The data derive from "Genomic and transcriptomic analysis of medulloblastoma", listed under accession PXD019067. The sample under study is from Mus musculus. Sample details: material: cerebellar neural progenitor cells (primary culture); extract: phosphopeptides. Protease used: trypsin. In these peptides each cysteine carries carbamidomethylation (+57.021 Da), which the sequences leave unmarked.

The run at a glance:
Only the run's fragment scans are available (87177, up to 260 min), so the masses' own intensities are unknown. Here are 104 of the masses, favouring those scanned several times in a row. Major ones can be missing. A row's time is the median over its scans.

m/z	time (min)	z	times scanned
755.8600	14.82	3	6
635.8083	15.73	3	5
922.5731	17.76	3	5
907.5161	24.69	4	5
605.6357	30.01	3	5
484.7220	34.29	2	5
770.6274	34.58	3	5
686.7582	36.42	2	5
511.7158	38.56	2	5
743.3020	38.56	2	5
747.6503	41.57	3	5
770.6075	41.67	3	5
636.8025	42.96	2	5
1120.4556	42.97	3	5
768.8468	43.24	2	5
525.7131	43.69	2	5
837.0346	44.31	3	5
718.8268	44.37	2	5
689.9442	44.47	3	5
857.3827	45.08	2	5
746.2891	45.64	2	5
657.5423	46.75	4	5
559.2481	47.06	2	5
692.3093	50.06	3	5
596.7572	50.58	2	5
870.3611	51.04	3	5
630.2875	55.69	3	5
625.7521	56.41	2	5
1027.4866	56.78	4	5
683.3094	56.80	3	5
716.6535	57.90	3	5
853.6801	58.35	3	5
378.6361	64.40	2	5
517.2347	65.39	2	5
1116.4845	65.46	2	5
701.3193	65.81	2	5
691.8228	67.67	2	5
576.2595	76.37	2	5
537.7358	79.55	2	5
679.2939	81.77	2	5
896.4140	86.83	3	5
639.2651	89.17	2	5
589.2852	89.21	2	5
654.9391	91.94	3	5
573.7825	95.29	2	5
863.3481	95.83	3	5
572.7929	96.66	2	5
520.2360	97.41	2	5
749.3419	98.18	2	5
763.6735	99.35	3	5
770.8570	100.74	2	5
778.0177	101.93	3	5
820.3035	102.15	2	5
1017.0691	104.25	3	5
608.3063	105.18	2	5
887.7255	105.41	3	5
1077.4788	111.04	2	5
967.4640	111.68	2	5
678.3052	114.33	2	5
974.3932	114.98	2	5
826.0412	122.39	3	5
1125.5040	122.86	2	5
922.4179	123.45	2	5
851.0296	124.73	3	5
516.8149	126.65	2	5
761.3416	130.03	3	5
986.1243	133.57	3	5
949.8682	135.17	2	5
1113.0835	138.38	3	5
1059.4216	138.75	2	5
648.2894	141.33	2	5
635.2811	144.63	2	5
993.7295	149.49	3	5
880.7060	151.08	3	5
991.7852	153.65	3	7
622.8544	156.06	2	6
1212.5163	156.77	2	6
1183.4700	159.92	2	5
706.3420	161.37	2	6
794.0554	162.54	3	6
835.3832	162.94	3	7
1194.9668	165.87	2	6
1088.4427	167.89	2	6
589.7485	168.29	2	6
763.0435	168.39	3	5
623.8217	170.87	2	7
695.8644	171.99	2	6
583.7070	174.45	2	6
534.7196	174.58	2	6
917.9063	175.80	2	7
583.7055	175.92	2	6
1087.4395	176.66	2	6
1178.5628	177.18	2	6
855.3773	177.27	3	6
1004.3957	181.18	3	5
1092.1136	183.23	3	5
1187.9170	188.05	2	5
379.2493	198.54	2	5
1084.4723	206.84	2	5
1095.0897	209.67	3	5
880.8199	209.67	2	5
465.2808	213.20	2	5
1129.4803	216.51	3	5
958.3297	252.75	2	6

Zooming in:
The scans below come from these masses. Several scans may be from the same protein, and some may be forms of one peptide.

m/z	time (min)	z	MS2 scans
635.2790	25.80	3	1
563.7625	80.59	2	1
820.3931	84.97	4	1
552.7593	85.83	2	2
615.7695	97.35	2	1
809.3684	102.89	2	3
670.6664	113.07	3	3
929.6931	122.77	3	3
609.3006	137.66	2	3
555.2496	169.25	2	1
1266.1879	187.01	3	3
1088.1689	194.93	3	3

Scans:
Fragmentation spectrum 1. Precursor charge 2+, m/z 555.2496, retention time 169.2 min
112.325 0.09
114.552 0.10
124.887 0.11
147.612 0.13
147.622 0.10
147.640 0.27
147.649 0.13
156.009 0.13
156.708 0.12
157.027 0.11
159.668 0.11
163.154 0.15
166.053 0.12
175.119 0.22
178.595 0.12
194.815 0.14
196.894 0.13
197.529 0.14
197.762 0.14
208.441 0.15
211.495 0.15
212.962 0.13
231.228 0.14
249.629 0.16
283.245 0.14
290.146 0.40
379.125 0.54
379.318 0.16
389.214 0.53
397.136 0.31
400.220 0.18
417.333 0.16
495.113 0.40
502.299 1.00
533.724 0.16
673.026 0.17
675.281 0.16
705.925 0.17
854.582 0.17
Proposed peptide: (pyro)-QTS(ph)DILVDR
Reliability: 90%
Next best: (pyro)-QT(ph)SDILVDR [5%]
The site of the modification is ambiguous.
Protein: PAS domain-containing serine/threonine-protein kinase (Pask, Q8CEE6)
Peak identities, taking the likeliest candidate: 175.119 [y1], 290.146 [y2], 389.214 [y3], 397.136 [b4-H3PO4], 400.220 [y7-H3PO4++], 495.113 [b4], 502.299 [y4]

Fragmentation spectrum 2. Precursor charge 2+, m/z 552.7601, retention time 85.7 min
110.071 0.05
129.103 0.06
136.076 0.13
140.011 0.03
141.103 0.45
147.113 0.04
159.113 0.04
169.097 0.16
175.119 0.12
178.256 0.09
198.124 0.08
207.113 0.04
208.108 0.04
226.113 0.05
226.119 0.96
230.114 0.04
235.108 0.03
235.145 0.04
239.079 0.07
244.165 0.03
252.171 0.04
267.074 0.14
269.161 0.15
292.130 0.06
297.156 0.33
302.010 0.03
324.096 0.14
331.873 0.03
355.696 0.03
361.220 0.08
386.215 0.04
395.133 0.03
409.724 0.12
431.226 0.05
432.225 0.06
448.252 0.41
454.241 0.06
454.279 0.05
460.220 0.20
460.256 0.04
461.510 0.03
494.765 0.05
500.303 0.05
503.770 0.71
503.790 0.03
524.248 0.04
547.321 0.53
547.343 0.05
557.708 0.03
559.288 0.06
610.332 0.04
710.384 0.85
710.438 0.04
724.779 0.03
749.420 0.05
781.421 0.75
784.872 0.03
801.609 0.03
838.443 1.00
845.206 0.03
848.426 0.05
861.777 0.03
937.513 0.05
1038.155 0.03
Proposed peptide: S(ph)VGAYVSSVR
Reliability: 99%
Protein: SEC23-interacting protein (Sec23ip, Q6NZC7)
Peak identities: 136.076 [Y immonium], 140.011 [a1], 169.097 [b2-H3PO4], 175.119 [y1], 207.113 [int. AY-CO], 226.119 [b3-H3PO4], 235.108 [int. AY], 239.079 [a2], 267.074 [b2], 292.130 [int. GAY], 297.156 [b4-H3PO4], 324.096 [b3], 355.696 [y6++], 361.220 [y3], 395.133 [b4], 431.226 [y4-NH3], 448.252 [y4], 460.220 [b5-H3PO4], 460.256 [y9-H2O++], 503.770 [precursor-H3PO4++], 547.321 [y5], 559.288 [b6-H3PO4], 710.384 [y6], 781.421 [y7], 838.443 [y8], 937.513 [y9]

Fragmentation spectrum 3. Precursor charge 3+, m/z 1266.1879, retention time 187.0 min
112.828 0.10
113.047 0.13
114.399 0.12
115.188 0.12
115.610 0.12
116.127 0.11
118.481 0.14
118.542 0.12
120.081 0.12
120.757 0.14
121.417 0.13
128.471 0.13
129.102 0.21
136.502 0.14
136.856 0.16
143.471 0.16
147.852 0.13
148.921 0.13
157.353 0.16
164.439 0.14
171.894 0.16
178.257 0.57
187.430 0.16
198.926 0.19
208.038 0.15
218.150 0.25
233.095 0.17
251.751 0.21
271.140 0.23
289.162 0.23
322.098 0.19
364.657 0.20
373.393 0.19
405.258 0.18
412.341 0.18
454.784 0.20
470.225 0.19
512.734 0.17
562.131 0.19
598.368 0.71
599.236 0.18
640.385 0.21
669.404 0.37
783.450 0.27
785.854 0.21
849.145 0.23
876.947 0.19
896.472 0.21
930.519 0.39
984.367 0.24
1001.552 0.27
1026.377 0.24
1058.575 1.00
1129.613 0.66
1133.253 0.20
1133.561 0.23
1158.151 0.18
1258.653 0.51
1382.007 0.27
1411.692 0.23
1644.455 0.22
Proposed peptide: GVNFAEEPMRS(ph)DS(ph)ENGEEEEAAEAGAFNAPVINR
Reliability: 90%
Protein: cAMP-dependent protein kinase type II-beta regulatory subunit (Prkar2b, P31324)
Peak identities: 120.081 [F immonium], 129.102 [a2], 271.140 [b3], 289.162 [y2], 598.368 [y5], 669.404 [y6], 783.450 [y7], 930.519 [y8], 1001.552 [y9], 1058.575 [y10], 1129.613 [y11], 1258.653 [y12]

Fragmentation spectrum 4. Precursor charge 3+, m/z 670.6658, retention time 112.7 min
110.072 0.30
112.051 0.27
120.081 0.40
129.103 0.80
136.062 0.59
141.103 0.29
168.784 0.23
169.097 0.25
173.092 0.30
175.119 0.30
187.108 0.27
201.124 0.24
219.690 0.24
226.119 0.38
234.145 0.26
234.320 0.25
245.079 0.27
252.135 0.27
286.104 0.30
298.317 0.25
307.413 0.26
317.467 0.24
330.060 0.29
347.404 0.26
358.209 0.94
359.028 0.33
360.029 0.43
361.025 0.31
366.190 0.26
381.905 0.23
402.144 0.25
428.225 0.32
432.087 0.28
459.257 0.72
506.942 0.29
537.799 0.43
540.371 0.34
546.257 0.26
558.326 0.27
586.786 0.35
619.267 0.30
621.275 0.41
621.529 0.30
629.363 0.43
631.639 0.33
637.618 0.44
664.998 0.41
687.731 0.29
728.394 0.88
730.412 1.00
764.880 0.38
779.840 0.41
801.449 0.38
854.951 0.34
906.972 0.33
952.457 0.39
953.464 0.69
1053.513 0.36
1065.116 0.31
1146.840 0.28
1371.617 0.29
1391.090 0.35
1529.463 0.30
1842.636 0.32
Proposed peptide: VSES(ph)EGKLEGLATAVTPNK
Reliability: 75%
Next best: VS(ph)ESEGKLEGLATAVTPNK [10%]
The site of the modification is ambiguous.
Protein: Oxysterol-binding protein-related protein 11 (Osbpl11, Q8CI95)
Peak identities, taking the likeliest candidate: 129.103 [y1-H2O], 169.097 [b2-H2O], 187.108 [b2], 358.209 [y3], 459.257 [y4], 558.326 [y5], 629.363 [y6], 730.412 [y7], 801.449 [y8], 906.972 [y18-H3PO4++]

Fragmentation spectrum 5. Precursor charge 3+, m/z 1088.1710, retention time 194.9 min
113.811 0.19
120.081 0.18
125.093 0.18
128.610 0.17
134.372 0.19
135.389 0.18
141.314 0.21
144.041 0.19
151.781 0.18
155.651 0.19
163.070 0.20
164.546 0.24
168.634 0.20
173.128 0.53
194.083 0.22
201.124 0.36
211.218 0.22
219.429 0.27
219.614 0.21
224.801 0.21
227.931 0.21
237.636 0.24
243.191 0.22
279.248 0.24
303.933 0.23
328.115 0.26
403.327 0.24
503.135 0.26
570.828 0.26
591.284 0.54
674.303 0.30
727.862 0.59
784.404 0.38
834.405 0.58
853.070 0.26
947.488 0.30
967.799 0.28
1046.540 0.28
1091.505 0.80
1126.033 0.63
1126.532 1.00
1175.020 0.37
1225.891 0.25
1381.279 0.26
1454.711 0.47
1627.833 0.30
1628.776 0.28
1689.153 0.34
Proposed peptide: SLLQSEQQPS(ph)WTDDLPLCHLSGVGSASNR
Reliability: 50%
Next best: SLLQSEQQPSWT(ph)DDLPLCHLSGVGSASNR [35%]
The site of the modification is ambiguous.
Protein: TGF-beta-activated kinase 1 and MAP3K7-binding protein 1 (Tab1, Q8CF89)
Peak identities, taking the likeliest candidate: 173.128 [a2], 201.124 [b2], 591.284 [y6], 727.862 [y14++], 784.404 [y15++], 834.405 [y9], 947.488 [y10], 1126.033 [y21-H3PO4++], 1126.532 [y21-H3PO4++ isotope], 1175.020 [y21++], 1454.711 [y14]

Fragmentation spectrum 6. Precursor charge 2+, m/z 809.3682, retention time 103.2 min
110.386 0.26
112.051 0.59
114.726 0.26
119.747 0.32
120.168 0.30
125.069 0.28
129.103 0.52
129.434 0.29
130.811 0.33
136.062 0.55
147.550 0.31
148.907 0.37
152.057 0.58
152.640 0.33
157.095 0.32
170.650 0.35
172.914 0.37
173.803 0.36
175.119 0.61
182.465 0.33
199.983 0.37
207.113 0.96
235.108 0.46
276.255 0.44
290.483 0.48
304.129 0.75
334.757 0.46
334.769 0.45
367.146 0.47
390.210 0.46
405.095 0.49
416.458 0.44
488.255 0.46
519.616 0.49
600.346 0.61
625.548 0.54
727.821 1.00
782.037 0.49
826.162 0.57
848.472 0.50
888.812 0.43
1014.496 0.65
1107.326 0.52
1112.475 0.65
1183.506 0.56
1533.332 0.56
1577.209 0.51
Proposed peptide: SFSLASS(ph)GNSPISQR
Reliability: 35%
Next best: SFSLASSGNS(ph)PISQR [30%]; SFSLAS(ph)SGNSPISQR [25%]
The site of the modification is ambiguous.
Protein: Oxysterol-binding protein-related protein 11 (Osbpl11, Q8CI95)
Peak identities, taking the likeliest candidate: 175.119 [y1], 207.113 [a2], 235.108 [b2], 304.129 [b3-H2O], 390.210 [y3], 488.255 [b5-H2O], 600.346 [y5], 1014.496 [y10-H3PO4], 1112.475 [y10], 1183.506 [y11]

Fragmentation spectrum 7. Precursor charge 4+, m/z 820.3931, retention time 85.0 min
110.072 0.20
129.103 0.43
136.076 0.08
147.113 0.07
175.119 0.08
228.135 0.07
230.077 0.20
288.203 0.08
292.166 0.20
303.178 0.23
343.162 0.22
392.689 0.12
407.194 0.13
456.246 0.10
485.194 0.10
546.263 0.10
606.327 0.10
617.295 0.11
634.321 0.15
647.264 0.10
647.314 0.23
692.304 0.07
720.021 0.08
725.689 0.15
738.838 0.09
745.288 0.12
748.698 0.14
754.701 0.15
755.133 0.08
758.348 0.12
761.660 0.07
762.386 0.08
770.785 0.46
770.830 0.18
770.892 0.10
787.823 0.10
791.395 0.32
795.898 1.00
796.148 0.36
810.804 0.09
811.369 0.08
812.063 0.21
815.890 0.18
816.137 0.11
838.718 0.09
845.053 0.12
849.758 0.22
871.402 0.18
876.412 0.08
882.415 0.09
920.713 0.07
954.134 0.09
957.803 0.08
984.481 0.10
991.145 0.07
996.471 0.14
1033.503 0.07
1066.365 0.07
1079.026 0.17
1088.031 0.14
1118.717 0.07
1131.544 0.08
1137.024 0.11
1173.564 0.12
Proposed peptide: YKDNIIATSPVDSNHQQATLLSHTSSS(ph)QR
Reliability: 50%
Next best: YKDNIIATSPVDSNHQQATLLSHTSS(ph)SQR [20%]; YKDNIIATSPVDSNHQQATLLSHTS(ph)SSQR [15%]
The site of the modification is ambiguous.
Protein: Astrotactin-1 (Astn1, Q61137)
Peak identities, taking the likeliest candidate: 110.072 [H immonium], 136.076 [Y immonium], 175.119 [y1], 228.135 [int. NI], 230.077 [int. DN], 292.166 [b2], 303.178 [y2], 343.162 [int. DNI], 392.689 [y7-H3PO4++], 407.194 [b3], 456.246 [int. DNII], 485.194 [y8++], 546.263 [y5-H3PO4], 606.327 [a5], 617.295 [b5-NH3], 634.321 [b5], 647.314 [y6-H3PO4], 745.288 [y6], 758.348 [y20+++], 795.898 [precursor-H3PO4++++], 796.148 [precursor-H3PO4++++ isotope], 815.890 [precursor-H2O++++], 816.137 [precursor-NH3++++], 871.402 [y8-H3PO4], 882.415 [y24+++], 984.481 [y9-H3PO4], 996.471 [y27+++], 1033.503 [b19-H2O++], 1088.031 [y20-H3PO4++], 1131.544 [y21-H3PO4++], 1137.024 [y20++]

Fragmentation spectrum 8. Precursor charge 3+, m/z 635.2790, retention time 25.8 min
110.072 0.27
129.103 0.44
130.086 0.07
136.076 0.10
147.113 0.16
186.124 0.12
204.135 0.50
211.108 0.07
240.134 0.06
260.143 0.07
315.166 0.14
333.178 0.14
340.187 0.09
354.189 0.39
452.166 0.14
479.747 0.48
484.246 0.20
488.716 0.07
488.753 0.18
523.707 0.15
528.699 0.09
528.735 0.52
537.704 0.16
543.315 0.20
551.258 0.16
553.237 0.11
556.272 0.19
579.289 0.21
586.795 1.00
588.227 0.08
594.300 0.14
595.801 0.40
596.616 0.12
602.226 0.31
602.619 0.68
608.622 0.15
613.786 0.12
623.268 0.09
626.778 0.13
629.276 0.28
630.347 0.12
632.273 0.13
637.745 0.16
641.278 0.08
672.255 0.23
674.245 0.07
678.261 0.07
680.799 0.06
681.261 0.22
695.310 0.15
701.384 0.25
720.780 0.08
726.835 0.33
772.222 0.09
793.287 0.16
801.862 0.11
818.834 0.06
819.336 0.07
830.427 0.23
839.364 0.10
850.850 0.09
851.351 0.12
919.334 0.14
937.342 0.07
Proposed peptide: ARGS(ph)PEDGSHEASPLEGK
Reliability: 99%
Protein: RNA-binding protein 20 (Rbm20, Q3UQS8)
Peak identities: 110.072 [H immonium], 129.103 [y1-H2O], 130.086 [y1-NH3], 147.113 [y1], 186.124 [y2-H2O], 204.135 [y2], 315.166 [y3-H2O], 333.178 [y3], 340.187 [int. PLE], 354.189 [b4-H3PO4], 452.166 [b4], 484.246 [y9++], 488.716 [b10-H3PO4++], 528.699 [b10-H2O++], 537.704 [b10++], 543.315 [y5], 553.237 [b11-H3PO4++], 556.272 [y11++], 602.226 [b11++], 602.619 [precursor-H3PO4+++], 613.786 [y12++], 629.276 [precursor-H2O+++], 630.347 [y6], 632.273 [b13-H3PO4++], 637.745 [b12++], 672.255 [b13-H2O++], 678.261 [b6], 680.799 [b14-H3PO4++], 681.261 [b13++], 695.310 [b7-H3PO4], 701.384 [y7], 720.780 [b14-H2O++], 726.835 [y14++], 793.287 [b7], 801.862 [b16-H3PO4++], 830.427 [y8], 839.364 [b9-H3PO4], 850.850 [b16++], 851.351 [b16++ isotope], 919.334 [b9-H2O], 937.342 [b9]

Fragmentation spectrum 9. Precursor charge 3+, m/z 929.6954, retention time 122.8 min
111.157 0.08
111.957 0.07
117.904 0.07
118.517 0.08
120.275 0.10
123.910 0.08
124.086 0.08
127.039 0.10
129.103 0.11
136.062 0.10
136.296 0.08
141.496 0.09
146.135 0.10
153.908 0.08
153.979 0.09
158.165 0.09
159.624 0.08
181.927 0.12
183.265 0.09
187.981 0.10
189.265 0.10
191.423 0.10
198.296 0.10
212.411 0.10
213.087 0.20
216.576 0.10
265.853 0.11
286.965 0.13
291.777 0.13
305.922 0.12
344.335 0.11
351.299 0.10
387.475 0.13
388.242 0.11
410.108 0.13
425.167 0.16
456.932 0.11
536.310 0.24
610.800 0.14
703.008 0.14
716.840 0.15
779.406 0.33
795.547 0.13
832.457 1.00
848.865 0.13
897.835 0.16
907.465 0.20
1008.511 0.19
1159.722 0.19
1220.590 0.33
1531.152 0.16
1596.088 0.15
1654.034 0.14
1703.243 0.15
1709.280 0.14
Proposed peptide: S(ph)CEEESDPEPDPDPDTQAEAYVAR
Reliability: 45%
Next best: SCEEES(ph)DPEPDPDPDTQAEAYVAR [15%]
The site of the modification is ambiguous.
Protein: F-box/WD repeat-containing protein 9 (Fbxw9, F8VPX2), if the peptide is right
Peak identities, taking the likeliest candidate: 610.800 [y11++], 716.840 [y13++], 779.406 [y7], 907.465 [y8], 1008.511 [y9], 1220.590 [y11]

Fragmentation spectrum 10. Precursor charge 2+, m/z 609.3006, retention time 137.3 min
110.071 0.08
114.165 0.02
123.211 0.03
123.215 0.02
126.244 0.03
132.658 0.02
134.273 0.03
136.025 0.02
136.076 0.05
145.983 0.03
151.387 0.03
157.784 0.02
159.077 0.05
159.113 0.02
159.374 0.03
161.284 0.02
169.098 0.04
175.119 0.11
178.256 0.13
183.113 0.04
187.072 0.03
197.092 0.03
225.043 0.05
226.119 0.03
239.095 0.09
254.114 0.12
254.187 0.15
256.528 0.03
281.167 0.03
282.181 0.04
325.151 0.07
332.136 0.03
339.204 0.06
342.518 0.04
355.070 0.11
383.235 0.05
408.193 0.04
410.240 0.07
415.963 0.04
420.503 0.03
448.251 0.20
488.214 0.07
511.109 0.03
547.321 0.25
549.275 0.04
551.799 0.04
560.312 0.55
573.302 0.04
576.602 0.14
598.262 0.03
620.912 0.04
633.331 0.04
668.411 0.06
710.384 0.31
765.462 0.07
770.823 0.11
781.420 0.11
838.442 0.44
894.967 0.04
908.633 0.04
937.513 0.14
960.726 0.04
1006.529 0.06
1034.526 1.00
Relative to scan 2, this peptide measures about 113.08 Da heavier. Recurring here: that scan's y1, y4, y5, y6, y7, y8 and y9.
Proposed peptide: LS(ph)VGAYVSSVR
Reliability: 99%
Protein: SEC23-interacting protein (Sec23ip, Q6NZC7)
Peak identities: 136.076 [Y immonium], 175.119 [y1], 183.113 [b2-H3PO4], 282.181 [b3-H3PO4], 339.204 [b4-H3PO4], 410.240 [b5-H3PO4], 448.251 [y4], 547.321 [y5], 560.312 [precursor-H3PO4++], 573.302 [b6-H3PO4], 710.384 [y6], 781.420 [y7], 838.442 [y8], 937.513 [y9], 1006.529 [y10-H3PO4]

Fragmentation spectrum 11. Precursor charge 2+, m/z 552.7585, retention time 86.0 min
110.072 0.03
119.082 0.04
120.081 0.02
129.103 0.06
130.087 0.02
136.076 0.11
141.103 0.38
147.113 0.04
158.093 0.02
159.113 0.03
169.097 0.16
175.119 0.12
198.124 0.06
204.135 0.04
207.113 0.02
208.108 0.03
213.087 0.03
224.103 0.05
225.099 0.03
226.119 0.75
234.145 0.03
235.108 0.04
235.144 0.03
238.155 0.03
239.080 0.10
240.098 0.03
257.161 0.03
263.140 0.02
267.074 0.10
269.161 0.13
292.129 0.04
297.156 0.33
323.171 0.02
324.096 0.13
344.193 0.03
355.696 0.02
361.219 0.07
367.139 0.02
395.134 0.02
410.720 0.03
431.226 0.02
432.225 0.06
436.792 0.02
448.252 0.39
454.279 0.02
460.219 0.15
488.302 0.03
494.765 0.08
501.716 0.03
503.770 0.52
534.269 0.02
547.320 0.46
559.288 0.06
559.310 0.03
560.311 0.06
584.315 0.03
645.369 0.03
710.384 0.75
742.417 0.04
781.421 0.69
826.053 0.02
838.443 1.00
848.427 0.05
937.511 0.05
Same precursor as scan 2 and at about the same time. Recurring here: that scan's y3, y4, y5, y6, y6++, y7, y8 and y9.
Proposed peptide: S(ph)VGAYVSSVR
Reliability: 99%
Protein: SEC23-interacting protein (Sec23ip, Q6NZC7)
Peak identities: 136.076 [Y immonium], 158.093 [y1-NH3], 169.097 [b2-H3PO4], 175.119 [y1], 207.113 [int. AY-CO], 226.119 [b3-H3PO4], 235.108 [int. AY], 235.144 [int. YV-CO], 239.080 [a2], 257.161 [y2-NH3], 263.140 [int. YV], 267.074 [b2], 292.129 [int. GAY], 297.156 [b4-H3PO4], 324.096 [b3], 344.193 [y3-NH3], 355.696 [y6++], 361.219 [y3], 367.139 [a4], 395.134 [b4], 410.720 [y8-H2O++], 431.226 [y4-NH3], 448.252 [y4], 460.219 [b5-H3PO4], 503.770 [precursor-H3PO4++], 547.320 [y5], 559.288 [b6-H3PO4], 710.384 [y6], 781.421 [y7], 838.443 [y8], 937.511 [y9]

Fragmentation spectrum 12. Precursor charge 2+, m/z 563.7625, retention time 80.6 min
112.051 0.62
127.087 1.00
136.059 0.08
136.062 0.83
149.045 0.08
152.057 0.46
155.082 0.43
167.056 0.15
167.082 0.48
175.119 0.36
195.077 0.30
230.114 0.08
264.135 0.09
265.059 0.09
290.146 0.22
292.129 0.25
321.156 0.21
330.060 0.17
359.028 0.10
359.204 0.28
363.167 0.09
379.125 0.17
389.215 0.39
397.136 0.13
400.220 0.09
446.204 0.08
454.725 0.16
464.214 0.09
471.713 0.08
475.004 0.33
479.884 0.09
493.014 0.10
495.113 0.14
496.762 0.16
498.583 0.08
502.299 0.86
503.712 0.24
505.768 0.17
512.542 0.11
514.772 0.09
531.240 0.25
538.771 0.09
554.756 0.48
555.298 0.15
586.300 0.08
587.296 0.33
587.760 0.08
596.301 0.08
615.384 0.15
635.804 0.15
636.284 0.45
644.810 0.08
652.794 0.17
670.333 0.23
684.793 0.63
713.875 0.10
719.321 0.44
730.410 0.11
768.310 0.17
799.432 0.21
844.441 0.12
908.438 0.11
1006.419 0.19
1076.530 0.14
Relative to scan 1, this peptide measures about 17.03 Da heavier. Shared peaks include that scan's y1, y2, y3 and y4.
Proposed peptide: QTS(ph)DILVDR
Reliability: 99%
Protein: PAS domain-containing serine/threonine-protein kinase (Pask, Q8CEE6)
Peak identities: 175.119 [y1], 230.114 [b2], 290.146 [y2], 389.215 [y3], 400.220 [y7-H3PO4++], 495.113 [b4-NH3], 502.299 [y4], 514.772 [precursor-H3PO4++], 554.756 [precursor-H2O++], 615.384 [y5], 730.410 [y6], 799.432 [y7-H3PO4]

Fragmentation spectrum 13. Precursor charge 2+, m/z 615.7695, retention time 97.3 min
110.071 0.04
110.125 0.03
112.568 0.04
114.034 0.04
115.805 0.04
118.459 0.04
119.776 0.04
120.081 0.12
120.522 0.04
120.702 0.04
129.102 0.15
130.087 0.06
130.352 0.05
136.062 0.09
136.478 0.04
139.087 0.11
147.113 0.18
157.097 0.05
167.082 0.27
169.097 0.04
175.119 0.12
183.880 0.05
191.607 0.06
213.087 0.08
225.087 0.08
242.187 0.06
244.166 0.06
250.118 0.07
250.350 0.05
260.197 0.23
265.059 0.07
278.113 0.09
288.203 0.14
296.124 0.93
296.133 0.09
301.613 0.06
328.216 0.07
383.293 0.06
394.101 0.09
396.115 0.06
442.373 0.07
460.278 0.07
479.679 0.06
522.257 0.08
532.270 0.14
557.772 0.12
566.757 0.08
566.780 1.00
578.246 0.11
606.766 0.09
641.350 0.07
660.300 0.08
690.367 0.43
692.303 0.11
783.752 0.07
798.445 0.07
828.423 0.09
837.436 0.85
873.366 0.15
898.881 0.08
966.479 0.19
Proposed peptide: S(ph)PEFTEAELK
Reliability: 99%
Protein: RNA-binding protein 20 (Rbm20, Q3UQS8)
Peak identities: 120.081 [F immonium], 129.102 [y1-H2O], 130.087 [y1-NH3], 147.113 [y1], 167.082 [b2-H3PO4], 242.187 [y2-H2O], 260.197 [y2], 265.059 [b2], 296.124 [b3-H3PO4], 394.101 [b3], 460.278 [y4], 532.270 [y9++], 566.780 [precursor-H3PO4++], 606.766 [precursor-H2O++], 690.367 [y6], 837.436 [y7], 873.366 [b8-H3PO4], 966.479 [y8]

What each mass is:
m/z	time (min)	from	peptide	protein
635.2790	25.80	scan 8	ARGS(ph)PEDGSHEASPLEGK	Rbm20
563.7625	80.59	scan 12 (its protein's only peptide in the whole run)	QTS(ph)DILVDR	Pask (rests on one peptide)
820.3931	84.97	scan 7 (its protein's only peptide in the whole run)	YKDNIIATSPVDSNHQQATLLSHTSSS(ph)QR (site uncertain)	Astn1 (rests on one peptide)
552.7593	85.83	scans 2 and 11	S(ph)VGAYVSSVR	Sec23ip
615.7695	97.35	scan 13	S(ph)PEFTEAELK	Rbm20
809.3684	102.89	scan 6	SFSLASS(ph)GNSPISQR (site uncertain)	Osbpl11
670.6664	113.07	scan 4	VSES(ph)EGKLEGLATAVTPNK (site uncertain)	Osbpl11
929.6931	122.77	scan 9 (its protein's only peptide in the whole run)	S(ph)CEEESDPEPDPDPDTQAEAYVAR (only a guess)	Fbxw9, if the peptide is right (rests on one peptide)
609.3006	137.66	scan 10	LS(ph)VGAYVSSVR	Sec23ip
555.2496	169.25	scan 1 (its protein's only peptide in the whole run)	(pyro)-QTS(ph)DILVDR (site uncertain)	Pask (rests on one peptide)
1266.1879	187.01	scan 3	GVNFAEEPMRS(ph)DS(ph)ENGEEEEAAEAGAFNAPVINR	Prkar2b
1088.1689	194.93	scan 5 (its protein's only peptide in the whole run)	SLLQSEQQPS(ph)WTDDLPLCHLSGVGSASNR (site uncertain)	Tab1 (rests on one peptide)

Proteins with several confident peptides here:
- Scans 2, 10 and 11: 2 peptides of SEC23-interacting protein (Sec23ip, Q6NZC7). These scans cover residues 747-757 of its 998 residues.
- Scans 4 and 6: 2 peptides of Oxysterol-binding protein-related protein 11 (Osbpl11, Q8CI95). These scans cover residues 12-30 and 177-191 of its 751 residues.
- Scans 8 and 13: 2 peptides of RNA-binding protein 20 (Rbm20, Q3UQS8). These scans cover residues 1046-1063 and 1093-1102 of its 1199 residues.